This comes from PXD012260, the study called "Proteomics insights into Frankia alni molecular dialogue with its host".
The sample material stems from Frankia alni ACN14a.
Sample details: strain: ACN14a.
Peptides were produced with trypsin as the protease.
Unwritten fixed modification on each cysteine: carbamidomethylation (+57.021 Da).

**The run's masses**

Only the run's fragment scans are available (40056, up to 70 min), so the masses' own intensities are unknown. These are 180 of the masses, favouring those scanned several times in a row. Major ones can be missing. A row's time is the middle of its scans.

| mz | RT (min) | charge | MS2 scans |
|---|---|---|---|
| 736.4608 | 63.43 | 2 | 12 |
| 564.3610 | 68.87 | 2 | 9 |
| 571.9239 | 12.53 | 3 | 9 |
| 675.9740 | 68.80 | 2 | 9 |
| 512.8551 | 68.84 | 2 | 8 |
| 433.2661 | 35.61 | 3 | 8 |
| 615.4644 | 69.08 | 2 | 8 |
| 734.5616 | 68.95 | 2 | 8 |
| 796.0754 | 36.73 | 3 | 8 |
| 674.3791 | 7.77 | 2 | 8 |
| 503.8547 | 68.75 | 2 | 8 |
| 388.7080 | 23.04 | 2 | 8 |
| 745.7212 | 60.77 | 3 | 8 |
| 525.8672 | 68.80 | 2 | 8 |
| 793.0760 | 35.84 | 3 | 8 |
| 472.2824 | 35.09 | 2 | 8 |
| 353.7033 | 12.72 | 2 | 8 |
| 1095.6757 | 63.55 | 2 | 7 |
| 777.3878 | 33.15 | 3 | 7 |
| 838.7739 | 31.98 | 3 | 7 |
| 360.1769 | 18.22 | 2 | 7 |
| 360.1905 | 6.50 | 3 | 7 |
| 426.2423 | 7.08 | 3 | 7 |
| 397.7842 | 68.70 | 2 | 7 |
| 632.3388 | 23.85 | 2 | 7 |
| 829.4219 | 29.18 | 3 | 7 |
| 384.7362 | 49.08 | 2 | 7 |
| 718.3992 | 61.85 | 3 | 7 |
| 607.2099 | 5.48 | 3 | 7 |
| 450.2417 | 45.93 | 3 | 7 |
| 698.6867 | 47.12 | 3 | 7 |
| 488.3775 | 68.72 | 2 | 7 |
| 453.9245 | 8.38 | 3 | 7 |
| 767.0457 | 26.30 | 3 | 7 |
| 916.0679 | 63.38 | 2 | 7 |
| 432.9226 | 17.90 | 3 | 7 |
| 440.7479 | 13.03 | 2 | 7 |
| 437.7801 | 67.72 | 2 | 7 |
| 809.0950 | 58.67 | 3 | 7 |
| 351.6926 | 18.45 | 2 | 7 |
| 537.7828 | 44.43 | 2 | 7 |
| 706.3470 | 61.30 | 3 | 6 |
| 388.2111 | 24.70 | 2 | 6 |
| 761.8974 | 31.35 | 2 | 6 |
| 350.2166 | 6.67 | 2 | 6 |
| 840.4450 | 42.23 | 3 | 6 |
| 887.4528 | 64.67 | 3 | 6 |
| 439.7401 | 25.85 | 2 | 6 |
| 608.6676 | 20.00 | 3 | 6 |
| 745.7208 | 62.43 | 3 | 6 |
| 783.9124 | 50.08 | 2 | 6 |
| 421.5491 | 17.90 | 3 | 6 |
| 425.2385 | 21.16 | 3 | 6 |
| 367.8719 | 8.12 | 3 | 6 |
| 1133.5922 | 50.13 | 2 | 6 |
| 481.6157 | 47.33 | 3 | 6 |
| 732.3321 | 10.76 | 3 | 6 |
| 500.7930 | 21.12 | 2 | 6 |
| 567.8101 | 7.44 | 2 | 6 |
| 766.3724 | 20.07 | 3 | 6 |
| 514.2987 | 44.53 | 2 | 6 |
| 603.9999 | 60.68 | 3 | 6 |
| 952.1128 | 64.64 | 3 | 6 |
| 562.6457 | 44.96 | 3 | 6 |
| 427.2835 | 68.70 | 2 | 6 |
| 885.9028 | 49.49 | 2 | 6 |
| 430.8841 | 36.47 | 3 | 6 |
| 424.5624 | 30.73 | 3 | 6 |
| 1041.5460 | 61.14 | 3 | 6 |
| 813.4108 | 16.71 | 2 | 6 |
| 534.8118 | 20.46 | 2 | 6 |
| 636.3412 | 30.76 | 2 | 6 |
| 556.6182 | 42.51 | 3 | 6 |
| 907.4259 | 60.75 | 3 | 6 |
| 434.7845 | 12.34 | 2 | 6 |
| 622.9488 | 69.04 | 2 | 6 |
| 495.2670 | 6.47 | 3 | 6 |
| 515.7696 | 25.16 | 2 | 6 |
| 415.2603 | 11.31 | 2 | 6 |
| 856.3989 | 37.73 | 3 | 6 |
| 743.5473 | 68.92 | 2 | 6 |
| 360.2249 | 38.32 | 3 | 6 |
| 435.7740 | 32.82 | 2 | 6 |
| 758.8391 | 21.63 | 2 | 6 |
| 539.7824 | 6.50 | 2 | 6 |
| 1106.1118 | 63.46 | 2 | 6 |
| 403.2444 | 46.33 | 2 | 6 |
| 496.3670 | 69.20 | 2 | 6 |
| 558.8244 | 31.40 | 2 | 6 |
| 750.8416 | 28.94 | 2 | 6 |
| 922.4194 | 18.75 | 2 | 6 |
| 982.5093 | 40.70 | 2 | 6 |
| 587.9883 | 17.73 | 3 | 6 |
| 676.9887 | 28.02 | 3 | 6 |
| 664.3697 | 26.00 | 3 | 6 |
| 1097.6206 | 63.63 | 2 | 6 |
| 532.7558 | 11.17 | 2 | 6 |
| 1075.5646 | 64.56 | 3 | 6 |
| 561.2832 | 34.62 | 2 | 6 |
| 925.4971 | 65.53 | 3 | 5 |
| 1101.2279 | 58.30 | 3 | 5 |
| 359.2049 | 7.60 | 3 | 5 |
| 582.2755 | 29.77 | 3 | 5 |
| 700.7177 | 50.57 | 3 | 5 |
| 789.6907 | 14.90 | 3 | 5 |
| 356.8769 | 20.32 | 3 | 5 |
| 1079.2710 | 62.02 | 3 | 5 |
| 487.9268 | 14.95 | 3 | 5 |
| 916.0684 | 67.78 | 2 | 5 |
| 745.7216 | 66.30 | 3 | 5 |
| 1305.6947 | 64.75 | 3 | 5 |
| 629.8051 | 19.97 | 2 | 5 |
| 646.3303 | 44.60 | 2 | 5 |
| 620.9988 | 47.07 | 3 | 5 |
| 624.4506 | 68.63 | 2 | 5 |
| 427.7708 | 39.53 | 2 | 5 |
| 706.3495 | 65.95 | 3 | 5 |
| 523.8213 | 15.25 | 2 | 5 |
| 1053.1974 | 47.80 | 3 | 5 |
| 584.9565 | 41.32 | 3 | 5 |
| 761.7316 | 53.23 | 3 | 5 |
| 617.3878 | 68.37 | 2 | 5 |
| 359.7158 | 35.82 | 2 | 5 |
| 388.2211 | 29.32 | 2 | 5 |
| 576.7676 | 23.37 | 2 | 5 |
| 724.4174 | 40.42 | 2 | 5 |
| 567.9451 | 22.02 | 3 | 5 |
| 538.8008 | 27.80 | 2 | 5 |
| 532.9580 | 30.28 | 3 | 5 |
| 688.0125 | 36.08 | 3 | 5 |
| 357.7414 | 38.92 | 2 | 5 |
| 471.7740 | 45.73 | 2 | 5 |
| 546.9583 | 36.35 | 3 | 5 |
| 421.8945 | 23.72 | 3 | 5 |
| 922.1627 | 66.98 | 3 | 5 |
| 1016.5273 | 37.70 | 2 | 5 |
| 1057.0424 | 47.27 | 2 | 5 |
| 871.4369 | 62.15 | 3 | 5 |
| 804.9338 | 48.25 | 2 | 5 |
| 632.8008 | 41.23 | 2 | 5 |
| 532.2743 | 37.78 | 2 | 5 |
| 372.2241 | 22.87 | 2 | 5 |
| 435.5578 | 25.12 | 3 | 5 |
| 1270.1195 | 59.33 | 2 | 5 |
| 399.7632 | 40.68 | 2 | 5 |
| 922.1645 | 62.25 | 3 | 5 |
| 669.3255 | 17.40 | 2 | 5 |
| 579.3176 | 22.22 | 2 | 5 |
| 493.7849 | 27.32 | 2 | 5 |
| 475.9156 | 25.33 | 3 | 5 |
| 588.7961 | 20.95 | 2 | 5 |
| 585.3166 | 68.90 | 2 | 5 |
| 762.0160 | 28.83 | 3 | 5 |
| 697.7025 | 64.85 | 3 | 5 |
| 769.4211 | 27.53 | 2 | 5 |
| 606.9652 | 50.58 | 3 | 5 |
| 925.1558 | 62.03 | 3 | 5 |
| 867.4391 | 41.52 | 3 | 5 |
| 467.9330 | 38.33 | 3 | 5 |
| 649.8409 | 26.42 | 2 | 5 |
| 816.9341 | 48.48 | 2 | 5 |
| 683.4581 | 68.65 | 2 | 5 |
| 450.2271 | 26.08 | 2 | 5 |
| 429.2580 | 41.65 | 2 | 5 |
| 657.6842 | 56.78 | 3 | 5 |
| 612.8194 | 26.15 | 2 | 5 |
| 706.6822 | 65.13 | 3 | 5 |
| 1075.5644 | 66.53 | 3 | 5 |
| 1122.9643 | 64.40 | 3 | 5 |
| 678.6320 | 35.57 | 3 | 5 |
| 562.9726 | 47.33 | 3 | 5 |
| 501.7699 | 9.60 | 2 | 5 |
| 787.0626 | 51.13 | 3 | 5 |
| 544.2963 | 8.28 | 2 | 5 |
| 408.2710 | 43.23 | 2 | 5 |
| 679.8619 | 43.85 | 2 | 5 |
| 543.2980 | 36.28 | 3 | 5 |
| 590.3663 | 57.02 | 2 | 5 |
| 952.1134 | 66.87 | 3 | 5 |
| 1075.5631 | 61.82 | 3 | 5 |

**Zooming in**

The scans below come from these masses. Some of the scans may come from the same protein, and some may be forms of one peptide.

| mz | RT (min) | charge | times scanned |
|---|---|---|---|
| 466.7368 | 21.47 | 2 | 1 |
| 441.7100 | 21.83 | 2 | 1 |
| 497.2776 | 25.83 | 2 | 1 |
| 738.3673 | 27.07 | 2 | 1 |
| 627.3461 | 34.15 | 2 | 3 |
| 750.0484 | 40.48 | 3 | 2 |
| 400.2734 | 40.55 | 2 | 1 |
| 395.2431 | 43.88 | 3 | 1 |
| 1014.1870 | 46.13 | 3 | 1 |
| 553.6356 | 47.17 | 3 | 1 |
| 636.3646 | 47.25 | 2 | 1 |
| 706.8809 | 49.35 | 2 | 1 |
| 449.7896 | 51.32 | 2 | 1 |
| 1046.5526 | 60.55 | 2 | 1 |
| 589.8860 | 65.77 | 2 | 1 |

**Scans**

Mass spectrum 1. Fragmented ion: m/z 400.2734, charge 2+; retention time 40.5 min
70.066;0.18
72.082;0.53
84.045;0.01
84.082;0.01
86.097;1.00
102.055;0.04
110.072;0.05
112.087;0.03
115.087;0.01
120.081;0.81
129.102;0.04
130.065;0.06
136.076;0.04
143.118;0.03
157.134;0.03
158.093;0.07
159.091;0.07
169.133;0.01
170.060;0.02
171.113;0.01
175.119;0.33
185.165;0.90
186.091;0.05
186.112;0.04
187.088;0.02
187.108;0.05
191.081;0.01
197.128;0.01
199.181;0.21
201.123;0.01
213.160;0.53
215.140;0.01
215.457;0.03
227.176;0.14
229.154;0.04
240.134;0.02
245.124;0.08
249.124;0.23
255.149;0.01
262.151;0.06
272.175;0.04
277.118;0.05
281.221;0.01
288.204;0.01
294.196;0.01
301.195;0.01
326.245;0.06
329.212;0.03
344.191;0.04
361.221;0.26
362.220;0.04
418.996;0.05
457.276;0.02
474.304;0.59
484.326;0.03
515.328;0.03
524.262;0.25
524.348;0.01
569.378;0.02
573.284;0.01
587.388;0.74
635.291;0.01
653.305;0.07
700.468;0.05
Best candidate: VLILVSR - 0.99
From: Formyltetrahydrofolate deformylase (purU, Q0RNC9)
Identified fragments: {"175.119": "y1", "262.151": "y2", "361.221": "y3", "474.304": "y4", "587.388": "y5", "294.196": "y5^2", "700.468": "y6", "213.160": "b2", "326.245": "b3", "158.093": "y1-17", "245.124": "y2-17", "344.191": "y3-17", "457.276": "y4-17", "569.378": "y5-18", "185.165": "a2", "187.108": "internal VS", "199.181": "internal LI-28", "227.176": "internal LI", "72.082": "immonium V", "86.097": "immonium L/I", "112.087": "immonium R-17"}

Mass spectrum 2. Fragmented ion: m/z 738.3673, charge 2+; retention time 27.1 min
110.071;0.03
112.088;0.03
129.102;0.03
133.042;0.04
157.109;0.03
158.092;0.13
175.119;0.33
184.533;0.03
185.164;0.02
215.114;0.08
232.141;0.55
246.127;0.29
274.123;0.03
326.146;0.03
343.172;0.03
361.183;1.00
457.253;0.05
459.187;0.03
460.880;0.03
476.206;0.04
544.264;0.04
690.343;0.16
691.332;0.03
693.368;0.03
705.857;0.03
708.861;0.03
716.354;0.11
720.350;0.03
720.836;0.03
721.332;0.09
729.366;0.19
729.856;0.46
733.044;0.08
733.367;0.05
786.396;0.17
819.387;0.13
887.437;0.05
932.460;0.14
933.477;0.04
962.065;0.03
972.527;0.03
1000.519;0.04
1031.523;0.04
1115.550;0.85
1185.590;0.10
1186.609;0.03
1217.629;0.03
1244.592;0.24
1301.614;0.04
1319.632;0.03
Best candidate: CINRLETIDEGR - 0.99
From: ABC-type polar-amino-acid transporter (gluA, Q0RDX1)
Identified fragments: {"175.119": "y1", "232.141": "y2", "361.183": "y3", "476.206": "y4", "690.343": "y6", "819.387": "y7", "932.460": "y8", "274.123": "b2", "544.264": "b4", "786.396": "b6", "887.437": "b7", "1000.519": "b8", "1115.550": "b9", "1244.592": "b10", "1301.614": "b11", "157.109": "y1-18", "158.092": "y1-17", "215.114": "y2-17", "343.172": "y3-18", "459.187": "y4-17", "1185.590": "y10-17", "133.042": "a1", "246.127": "a2", "972.527": "a8", "729.366": "precursor-18^2", "729.856": "precursor-17^2", "112.088": "immonium R-17"}

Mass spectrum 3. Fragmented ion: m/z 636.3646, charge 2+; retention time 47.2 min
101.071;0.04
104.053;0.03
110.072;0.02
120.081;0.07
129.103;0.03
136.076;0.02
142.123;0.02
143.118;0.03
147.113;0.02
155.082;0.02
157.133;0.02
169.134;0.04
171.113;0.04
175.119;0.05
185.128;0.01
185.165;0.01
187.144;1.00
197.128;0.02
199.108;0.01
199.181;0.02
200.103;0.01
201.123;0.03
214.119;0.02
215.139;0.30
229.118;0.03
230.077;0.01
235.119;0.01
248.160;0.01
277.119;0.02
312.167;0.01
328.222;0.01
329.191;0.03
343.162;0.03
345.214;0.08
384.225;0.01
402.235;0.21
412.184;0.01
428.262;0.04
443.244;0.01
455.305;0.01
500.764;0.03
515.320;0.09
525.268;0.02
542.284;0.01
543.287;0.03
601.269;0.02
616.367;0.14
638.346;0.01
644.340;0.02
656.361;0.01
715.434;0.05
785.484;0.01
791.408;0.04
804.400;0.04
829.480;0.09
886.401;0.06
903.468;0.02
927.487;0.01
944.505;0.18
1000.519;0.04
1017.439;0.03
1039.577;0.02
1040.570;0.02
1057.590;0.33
Best candidate: TILDNVTLGPTK - 0.99
From: ABC-type polar-amino-acid transporter (gluA, Q0RDX1)
Identified fragments: {"147.113": "y1", "248.160": "y2", "345.214": "y3", "402.235": "y4", "515.320": "y5", "616.367": "y6", "715.434": "y7", "829.480": "y8", "944.505": "y9", "1057.590": "y10", "215.139": "b2", "328.222": "b3", "656.361": "b6", "129.103": "y1-18", "384.225": "y4-18", "927.487": "y9-17", "1039.577": "y10-18", "1040.570": "y10-17", "197.128": "b2-18", "638.346": "b6-18", "187.144": "a2", "143.118": "internal LG-28", "155.082": "internal GP", "171.113": "internal LG", "199.108": "internal PT", "201.123": "internal VT", "214.119": "internal NV", "229.118": "internal LD", "230.077": "internal DN", "343.162": "internal LDN"}
Looks chimeric with: RTNDNVADMVFTDVPGR/3 at m/z 636.31, with y1 175.119, y3 329.191, y4 428.262, y5 543.287, b5 601.269, y6 644.340, y7 791.408, b8 886.401, b9 1017.439

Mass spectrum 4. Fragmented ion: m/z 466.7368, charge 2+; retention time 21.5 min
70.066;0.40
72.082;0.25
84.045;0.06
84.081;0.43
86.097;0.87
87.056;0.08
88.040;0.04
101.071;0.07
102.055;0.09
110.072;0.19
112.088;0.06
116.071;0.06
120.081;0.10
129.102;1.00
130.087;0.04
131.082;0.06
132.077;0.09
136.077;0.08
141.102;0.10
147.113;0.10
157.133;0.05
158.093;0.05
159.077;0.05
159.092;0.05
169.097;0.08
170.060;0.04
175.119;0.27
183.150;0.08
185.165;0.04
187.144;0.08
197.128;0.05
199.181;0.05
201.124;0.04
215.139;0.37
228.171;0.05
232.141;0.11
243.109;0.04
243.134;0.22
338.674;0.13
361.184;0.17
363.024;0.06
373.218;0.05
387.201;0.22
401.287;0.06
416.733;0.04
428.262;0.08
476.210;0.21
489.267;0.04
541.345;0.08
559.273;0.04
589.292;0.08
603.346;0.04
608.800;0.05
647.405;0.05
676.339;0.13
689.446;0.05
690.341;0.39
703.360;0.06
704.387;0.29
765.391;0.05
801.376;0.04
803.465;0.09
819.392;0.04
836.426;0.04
Against scan 2, the neutral mass is about 543.26 Da lighter. Shared peaks include scan 2's y1, y2, y3, y4, y6 and y7. Shifted by that mass: scan 2's b6 to 243.134 (b2 here).
Best candidate: LETIDEGR - 0.99
From: ABC-type polar-amino-acid transporter (gluA, Q0RDX1)
Identified fragments: {"175.119": "y1", "232.141": "y2", "361.184": "y3", "476.210": "y4", "589.292": "y5", "690.341": "y6", "819.392": "y7", "243.134": "b2", "158.093": "y1-17", "801.376": "y7-18", "215.139": "a2", "84.045": "immonium E-18", "86.097": "immonium L/I", "88.040": "immonium D", "102.055": "immonium E", "112.088": "immonium R-17"}

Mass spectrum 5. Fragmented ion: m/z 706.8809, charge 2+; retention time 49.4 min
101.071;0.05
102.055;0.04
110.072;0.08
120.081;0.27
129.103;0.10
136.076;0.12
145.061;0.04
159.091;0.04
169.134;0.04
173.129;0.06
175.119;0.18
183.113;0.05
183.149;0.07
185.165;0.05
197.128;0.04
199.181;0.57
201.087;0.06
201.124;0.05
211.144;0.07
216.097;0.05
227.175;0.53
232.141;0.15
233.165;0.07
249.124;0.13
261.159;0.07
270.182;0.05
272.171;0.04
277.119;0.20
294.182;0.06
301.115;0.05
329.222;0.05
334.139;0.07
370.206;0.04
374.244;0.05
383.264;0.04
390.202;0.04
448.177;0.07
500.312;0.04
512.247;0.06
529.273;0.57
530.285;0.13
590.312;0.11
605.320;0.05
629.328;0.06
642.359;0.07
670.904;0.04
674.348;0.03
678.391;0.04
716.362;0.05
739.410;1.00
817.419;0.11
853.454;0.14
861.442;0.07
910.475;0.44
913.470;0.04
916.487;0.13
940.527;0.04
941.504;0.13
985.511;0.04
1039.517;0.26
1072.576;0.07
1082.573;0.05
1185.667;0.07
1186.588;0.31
Best candidate: ILFEGNPLPAEGR - 0.99
From: ABC-type polar-amino-acid transporter (gluA, Q0RDX1)
Identified fragments: {"175.119": "y1", "232.141": "y2", "529.273": "y5", "642.359": "y6", "739.410": "y7", "370.206": "y7^2", "853.454": "y8", "910.475": "y9", "1039.517": "y10", "1186.588": "y11", "227.175": "b2", "374.244": "b3", "674.348": "b6", "512.247": "y5-17", "199.181": "a2", "183.149": "internal PL-28", "201.087": "internal AE", "211.144": "internal PL", "233.165": "internal LF-28", "249.124": "internal FE-28", "261.159": "internal LF", "277.119": "internal FE", "301.115": "internal EGN", "334.139": "internal FEG", "390.202": "internal LFE", "102.055": "immonium E", "120.081": "immonium F"}

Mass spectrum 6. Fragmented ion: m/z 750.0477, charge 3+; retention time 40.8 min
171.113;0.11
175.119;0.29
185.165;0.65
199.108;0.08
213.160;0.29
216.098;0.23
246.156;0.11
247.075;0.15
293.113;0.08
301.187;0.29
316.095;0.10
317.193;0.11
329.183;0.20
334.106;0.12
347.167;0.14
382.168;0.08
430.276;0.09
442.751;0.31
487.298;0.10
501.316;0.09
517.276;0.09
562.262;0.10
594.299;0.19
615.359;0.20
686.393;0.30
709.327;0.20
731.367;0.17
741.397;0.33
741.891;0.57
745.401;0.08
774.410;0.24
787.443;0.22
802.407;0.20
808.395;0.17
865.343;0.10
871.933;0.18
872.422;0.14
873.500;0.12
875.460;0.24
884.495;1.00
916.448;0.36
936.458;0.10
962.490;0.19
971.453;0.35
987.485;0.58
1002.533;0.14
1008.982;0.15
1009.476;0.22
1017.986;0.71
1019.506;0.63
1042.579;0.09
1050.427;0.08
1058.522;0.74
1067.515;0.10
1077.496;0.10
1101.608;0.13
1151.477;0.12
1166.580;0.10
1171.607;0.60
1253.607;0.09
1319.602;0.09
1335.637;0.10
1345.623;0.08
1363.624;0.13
Best candidate: unknown
Seems to contain ions of: MDSFGSTGSLAVGDR/2 at m/z 750.34, with y1 175.119, b2 247.075, b3 334.106, y3 347.167, y5 517.276, y8 774.410, y9 875.460, y10 962.490, y11 1019.506, y12 1166.580, y13 1253.607

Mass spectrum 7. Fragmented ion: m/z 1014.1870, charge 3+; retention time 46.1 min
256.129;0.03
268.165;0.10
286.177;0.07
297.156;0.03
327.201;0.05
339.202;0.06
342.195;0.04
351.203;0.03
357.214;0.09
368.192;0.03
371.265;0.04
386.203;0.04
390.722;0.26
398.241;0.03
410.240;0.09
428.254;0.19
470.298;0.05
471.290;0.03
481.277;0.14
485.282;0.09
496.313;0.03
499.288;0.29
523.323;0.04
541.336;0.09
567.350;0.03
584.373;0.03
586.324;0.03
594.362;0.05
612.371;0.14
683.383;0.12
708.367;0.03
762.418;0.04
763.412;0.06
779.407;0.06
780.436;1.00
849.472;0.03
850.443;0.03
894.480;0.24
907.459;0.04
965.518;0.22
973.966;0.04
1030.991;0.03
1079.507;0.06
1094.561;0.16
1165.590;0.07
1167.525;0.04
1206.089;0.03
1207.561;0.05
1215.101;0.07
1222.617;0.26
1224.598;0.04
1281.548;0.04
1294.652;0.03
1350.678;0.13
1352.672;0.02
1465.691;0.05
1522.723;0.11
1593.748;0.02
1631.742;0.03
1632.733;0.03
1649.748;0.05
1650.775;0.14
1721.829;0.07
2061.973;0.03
Best candidate: ITAIAAAPASIGGPGAAGAGDGAGAEANPPTGPGVR - 0.95
From: TIGR03089 family protein (FRAAL1224, Q0RRD5)
Identified fragments: {"485.282": "y5", "586.324": "y6", "683.383": "y7", "342.195": "y7^2", "780.436": "y8", "390.722": "y8^2", "894.480": "y9", "965.518": "y10", "1094.561": "y11", "1165.590": "y12", "1222.617": "y13", "1350.678": "y15", "1465.691": "y16", "1522.723": "y17", "1593.748": "y18", "1650.775": "y19", "1721.829": "y20", "973.966": "y23^2", "1030.991": "y25^2", "1215.101": "y29^2", "286.177": "b3", "470.298": "b5", "541.336": "b6", "612.371": "b7", "762.418": "y8-18", "763.412": "y8-17", "1206.089": "y29-18^2", "268.165": "b3-18", "523.323": "b6-18", "594.362": "b7-18", "849.472": "b10-18", "584.373": "a7", "256.129": "internal PAS", "297.156": "internal PGAA", "327.201": "internal AIAA", "357.214": "internal TAIA"}

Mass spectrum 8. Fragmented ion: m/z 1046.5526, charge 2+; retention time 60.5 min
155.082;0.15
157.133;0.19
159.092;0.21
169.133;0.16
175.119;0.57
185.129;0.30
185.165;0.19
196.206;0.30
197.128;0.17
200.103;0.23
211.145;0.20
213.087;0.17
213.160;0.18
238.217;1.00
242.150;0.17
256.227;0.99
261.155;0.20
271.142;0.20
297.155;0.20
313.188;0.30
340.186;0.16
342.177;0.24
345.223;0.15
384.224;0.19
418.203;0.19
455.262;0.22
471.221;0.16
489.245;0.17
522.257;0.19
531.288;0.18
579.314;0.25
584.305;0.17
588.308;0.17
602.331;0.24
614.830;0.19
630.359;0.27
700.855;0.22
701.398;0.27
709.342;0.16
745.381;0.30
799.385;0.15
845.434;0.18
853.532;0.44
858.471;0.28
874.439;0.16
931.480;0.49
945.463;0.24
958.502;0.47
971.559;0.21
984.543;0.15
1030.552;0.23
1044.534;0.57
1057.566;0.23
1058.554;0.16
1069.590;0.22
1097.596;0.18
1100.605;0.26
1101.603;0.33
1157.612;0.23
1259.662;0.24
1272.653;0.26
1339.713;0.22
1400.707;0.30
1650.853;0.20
Best candidate: IAGAAAFVDEVLADGVQALVY - 0.99
From: Uncharacterized protein (FRAAL0946, Q0RS53)
Identified fragments: {"185.129": "b2", "242.150": "b3", "313.188": "b4", "384.224": "b5", "455.262": "b6", "602.331": "b7", "701.398": "b8", "945.463": "b10", "1044.534": "b11", "1157.612": "b12", "1400.707": "b15", "1030.552": "y10-18", "1259.662": "y12-17", "157.133": "a2", "200.103": "internal AGA", "271.142": "internal AGAA"}

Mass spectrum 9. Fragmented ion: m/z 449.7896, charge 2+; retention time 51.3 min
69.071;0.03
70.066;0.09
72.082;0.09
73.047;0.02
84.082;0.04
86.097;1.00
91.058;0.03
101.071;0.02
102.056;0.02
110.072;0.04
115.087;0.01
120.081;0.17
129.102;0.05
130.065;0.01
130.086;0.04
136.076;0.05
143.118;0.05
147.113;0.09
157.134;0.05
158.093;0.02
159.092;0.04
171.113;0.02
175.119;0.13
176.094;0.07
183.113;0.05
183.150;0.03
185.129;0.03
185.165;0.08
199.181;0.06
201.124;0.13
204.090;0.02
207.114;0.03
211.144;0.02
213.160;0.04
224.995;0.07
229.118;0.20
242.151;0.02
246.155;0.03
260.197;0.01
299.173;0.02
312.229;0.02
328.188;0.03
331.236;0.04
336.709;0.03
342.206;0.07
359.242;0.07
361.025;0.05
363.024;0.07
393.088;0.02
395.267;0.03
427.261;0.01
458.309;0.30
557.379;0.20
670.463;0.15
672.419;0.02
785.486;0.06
Best candidate: IDLVVLAR - 0.99
From: Formyltetrahydrofolate deformylase (purU, Q0RNC9)
Identified fragments: {"175.119": "y1", "246.155": "y2", "359.242": "y3", "458.309": "y4", "557.379": "y5", "670.463": "y6", "785.486": "y7", "229.118": "b2", "342.206": "b3", "158.093": "y1-17", "201.124": "a2", "157.134": "internal LA-28", "185.129": "internal LA", "185.165": "internal LV-28", "213.160": "internal LV", "312.229": "internal LVV", "328.188": "internal DLV", "72.082": "immonium V", "86.097": "immonium L/I"}

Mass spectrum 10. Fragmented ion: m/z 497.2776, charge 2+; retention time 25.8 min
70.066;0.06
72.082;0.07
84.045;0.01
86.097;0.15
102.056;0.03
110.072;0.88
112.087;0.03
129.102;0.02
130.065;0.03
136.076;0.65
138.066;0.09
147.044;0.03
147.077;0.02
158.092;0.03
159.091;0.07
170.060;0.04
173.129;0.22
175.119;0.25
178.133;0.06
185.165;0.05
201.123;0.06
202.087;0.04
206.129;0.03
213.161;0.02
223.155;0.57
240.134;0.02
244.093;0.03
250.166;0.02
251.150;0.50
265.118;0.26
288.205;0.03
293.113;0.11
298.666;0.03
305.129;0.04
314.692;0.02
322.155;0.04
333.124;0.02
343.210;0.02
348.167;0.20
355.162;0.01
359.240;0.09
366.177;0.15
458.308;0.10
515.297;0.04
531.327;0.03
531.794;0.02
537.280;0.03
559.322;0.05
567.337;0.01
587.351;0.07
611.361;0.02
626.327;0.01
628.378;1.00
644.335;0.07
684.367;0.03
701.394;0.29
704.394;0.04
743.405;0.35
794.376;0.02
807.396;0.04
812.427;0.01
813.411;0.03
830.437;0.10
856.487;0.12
Best candidate: HLDPAALTR - 0.99
From: TIGR03089 family protein (FRAAL1224, Q0RRD5)
Identified fragments: {"175.119": "y1", "531.327": "y5", "628.378": "y6", "314.692": "y6^2", "743.405": "y7", "856.487": "y8", "251.150": "b2", "366.177": "b3", "158.092": "y1-17", "348.167": "b3-18", "223.155": "a2", "240.134": "internal PAA", "355.162": "internal DPAA", "70.066": "immonium P", "86.097": "immonium L/I", "110.072": "immonium H", "112.087": "immonium R-17"}

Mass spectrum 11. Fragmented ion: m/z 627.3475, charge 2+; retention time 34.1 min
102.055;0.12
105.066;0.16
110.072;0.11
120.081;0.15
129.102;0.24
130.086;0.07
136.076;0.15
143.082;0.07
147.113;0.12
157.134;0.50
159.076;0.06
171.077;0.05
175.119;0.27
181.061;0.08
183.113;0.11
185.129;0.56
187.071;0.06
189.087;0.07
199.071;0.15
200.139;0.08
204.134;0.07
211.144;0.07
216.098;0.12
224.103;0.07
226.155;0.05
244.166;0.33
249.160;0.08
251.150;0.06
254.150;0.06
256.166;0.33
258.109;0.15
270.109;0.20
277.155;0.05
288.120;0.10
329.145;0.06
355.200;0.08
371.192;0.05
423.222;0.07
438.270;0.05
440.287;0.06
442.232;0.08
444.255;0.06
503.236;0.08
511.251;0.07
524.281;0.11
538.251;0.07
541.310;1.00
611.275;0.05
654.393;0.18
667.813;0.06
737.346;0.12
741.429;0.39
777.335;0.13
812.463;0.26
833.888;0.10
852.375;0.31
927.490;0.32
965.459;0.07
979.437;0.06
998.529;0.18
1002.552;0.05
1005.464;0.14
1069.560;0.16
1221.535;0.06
Best candidate: ALAADASLPPATR - 0.99
From: TIGR03089 family protein (FRAAL1224, Q0RRD5)
Identified fragments: {"175.119": "y1", "444.255": "y4", "541.310": "y5", "654.393": "y6", "741.429": "y7", "812.463": "y8", "927.490": "y9", "998.529": "y10", "1069.560": "y11", "185.129": "b2", "256.166": "b3", "442.232": "b5", "524.281": "y5-17", "157.134": "a2", "143.082": "internal AA", "159.076": "internal AS", "187.071": "internal AD", "211.144": "internal LP", "258.109": "internal AAD", "329.145": "internal AADA", "371.192": "internal LAAD"}

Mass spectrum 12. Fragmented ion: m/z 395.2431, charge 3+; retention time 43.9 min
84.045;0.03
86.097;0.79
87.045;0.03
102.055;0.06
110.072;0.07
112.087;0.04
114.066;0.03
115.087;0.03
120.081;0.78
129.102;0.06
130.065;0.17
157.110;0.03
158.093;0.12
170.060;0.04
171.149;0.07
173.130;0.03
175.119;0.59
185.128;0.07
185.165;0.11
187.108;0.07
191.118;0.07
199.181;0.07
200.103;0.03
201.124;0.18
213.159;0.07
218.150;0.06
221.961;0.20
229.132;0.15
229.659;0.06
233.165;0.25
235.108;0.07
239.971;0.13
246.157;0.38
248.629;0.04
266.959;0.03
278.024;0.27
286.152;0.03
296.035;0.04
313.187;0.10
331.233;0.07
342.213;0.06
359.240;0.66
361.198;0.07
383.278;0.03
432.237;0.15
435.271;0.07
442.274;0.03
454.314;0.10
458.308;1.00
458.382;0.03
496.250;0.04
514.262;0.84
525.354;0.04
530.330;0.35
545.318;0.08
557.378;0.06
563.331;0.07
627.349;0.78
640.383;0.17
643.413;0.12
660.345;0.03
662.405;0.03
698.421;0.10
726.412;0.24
Compared with scan 9, the neutral mass is about 285.14 Da heavier. Shared peaks include that scan's y1, y2, y3, y4 and y5. Shifted by that mass: scan 9's b2 to 514.262 (b4 here), b3 to 627.349 (b5 here).
Best candidate: ERIDLVVLAR - 0.99
From: Formyltetrahydrofolate deformylase (purU, Q0RNC9)
Identified fragments: {"175.119": "y1", "246.157": "y2", "359.240": "y3", "458.308": "y4", "229.659": "y4^2", "557.378": "y5", "286.152": "b2", "514.262": "b4", "627.349": "b5", "726.412": "b6", "157.110": "y1-18", "158.093": "y1-17", "229.132": "y2-17", "342.213": "y3-17", "191.118": "b3-18^2", "496.250": "b4-18", "248.629": "b4-18^2", "102.055": "a1", "698.421": "a6", "185.128": "internal LA", "185.165": "internal LV-28", "213.159": "internal LV", "84.045": "immonium E-18", "86.097": "immonium L/I", "112.087": "immonium R-17"}

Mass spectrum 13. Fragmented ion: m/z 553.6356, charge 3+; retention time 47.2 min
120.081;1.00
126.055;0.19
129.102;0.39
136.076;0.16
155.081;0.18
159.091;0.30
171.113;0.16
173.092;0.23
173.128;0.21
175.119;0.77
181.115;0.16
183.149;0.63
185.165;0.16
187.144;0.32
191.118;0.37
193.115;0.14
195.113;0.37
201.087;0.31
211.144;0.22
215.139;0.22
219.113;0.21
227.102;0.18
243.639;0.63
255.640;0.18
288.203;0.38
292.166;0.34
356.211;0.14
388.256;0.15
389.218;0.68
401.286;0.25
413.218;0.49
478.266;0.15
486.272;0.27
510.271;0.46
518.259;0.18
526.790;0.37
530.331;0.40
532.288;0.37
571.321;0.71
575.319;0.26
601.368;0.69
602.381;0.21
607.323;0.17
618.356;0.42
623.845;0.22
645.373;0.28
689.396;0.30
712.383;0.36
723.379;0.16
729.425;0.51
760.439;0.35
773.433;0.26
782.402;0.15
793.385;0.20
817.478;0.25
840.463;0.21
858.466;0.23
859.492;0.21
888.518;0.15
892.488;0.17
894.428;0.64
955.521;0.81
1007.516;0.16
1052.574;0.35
Best candidate: FAPPPPPPEQAELLR - 0.99
From: TIGR03089 family protein (FRAAL1224, Q0RRD5)
Identified fragments: {"175.119": "y1", "288.203": "y2", "401.286": "y3", "530.331": "y4", "601.368": "y5", "729.425": "y6", "858.466": "y7", "955.521": "y8", "478.266": "y8^2", "1052.574": "y9", "526.790": "y9^2", "575.319": "y10^2", "623.845": "y11^2", "219.113": "b2", "413.218": "b4", "510.271": "b5", "607.323": "b6", "356.211": "y6-18^2", "840.463": "y7-18", "712.383": "y13-17^2", "191.118": "a2", "173.092": "internal AE-28", "195.113": "internal PP", "201.087": "internal AE", "227.102": "internal PE", "292.166": "internal PPP", "389.218": "internal PPPP", "486.272": "internal PPPPP", "518.259": "internal PPPPE", "120.081": "immonium F"}

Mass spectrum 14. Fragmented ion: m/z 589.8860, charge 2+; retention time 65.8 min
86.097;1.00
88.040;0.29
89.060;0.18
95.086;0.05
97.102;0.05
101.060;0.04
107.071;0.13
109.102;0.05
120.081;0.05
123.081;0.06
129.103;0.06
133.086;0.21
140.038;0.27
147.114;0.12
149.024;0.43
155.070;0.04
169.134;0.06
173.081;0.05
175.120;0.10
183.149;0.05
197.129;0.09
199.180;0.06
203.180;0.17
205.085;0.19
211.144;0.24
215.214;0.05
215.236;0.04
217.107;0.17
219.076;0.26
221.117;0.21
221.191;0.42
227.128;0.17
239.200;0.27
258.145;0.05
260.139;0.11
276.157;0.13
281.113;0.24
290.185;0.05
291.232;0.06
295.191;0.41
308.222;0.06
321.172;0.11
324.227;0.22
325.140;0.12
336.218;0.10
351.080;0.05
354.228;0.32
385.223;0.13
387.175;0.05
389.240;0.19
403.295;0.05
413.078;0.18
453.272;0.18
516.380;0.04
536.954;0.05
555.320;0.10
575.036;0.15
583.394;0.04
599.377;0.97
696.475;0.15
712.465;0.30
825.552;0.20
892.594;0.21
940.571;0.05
Best candidate: none found

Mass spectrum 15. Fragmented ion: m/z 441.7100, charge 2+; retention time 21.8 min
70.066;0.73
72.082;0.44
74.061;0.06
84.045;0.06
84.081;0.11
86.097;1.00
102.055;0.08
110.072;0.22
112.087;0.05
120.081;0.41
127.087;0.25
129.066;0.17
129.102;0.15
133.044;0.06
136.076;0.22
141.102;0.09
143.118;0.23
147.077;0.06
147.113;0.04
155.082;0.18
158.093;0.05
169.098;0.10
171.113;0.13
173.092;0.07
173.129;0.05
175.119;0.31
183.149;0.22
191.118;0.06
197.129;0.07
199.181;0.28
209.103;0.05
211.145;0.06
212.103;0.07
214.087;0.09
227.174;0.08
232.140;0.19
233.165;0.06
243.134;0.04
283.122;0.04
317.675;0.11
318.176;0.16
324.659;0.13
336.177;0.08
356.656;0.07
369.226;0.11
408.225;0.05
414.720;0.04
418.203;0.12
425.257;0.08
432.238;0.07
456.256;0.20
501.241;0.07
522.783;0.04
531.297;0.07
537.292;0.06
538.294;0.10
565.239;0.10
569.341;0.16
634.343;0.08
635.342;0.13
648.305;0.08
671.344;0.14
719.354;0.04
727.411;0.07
Best candidate: VAFM(ox)ADGR - 0.99
From: ABC-type polar-amino-acid transporter (gluA, Q0RDX1)
Identified fragments: {"175.119": "y1", "232.140": "y2", "418.203": "y4", "565.239": "y5", "283.122": "y5^2", "356.656": "y6^2", "171.113": "b2", "318.176": "b3", "158.093": "y1-17", "501.241": "y5-64", "648.305": "y6-64", "324.659": "y6-64^2", "143.118": "a2", "72.082": "immonium V", "112.087": "immonium R-17", "120.081": "immonium F"}
Looks chimeric with: GPGTLSPPR/2 at m/z 441.25, with b2 155.082, b3 212.103, y3 369.226, y4 456.256, y5 569.341, y7 727.411

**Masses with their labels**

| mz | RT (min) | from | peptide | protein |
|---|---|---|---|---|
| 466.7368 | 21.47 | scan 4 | LETIDEGR | gluA |
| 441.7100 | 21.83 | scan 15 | VAFM(ox)ADGR | gluA |
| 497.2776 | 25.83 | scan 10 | HLDPAALTR | TIGR03089 family protein (Q0RRD5) |
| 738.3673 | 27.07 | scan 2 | CINRLETIDEGR | gluA |
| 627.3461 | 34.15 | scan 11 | ALAADASLPPATR | TIGR03089 family protein (Q0RRD5) |
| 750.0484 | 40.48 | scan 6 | unassigned | - |
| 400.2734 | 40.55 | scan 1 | VLILVSR | purU |
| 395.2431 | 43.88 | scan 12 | ERIDLVVLAR | purU |
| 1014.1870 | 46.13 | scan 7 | ITAIAAAPASIGGPGAAGAGDGAGAEANPPTGPGVR | TIGR03089 family protein (Q0RRD5) |
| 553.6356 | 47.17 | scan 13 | FAPPPPPPEQAELLR | TIGR03089 family protein (Q0RRD5) |
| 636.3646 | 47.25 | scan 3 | TILDNVTLGPTK | gluA |
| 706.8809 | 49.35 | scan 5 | ILFEGNPLPAEGR | gluA |
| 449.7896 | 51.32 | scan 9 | IDLVVLAR | purU |
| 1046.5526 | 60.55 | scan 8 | IAGAAAFVDEVLADGVQALVY | Uncharacterized protein (Q0RS53) |
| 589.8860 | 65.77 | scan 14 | unassigned | - |

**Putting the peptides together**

- Scans 1, 9 and 12: 3 peptides of Formyltetrahydrofolate deformylase (purU, Q0RNC9). These scans cover residues 120-126 and 192-201 of its 314 residues.
- Scans 2, 3, 4, 5 and 15: 5 peptides of ABC-type polar-amino-acid transporter (gluA, Q0RDX1). These scans cover residues 48-72, 95-106 and 208-215 of its 244 residues.
- Scans 7, 10, 11 and 13: 4 peptides of TIGR03089 family protein (FRAAL1224, Q0RRD5). These scans cover residues 126-138, 193-207, 255-263 and 270-305 of its 313 residues.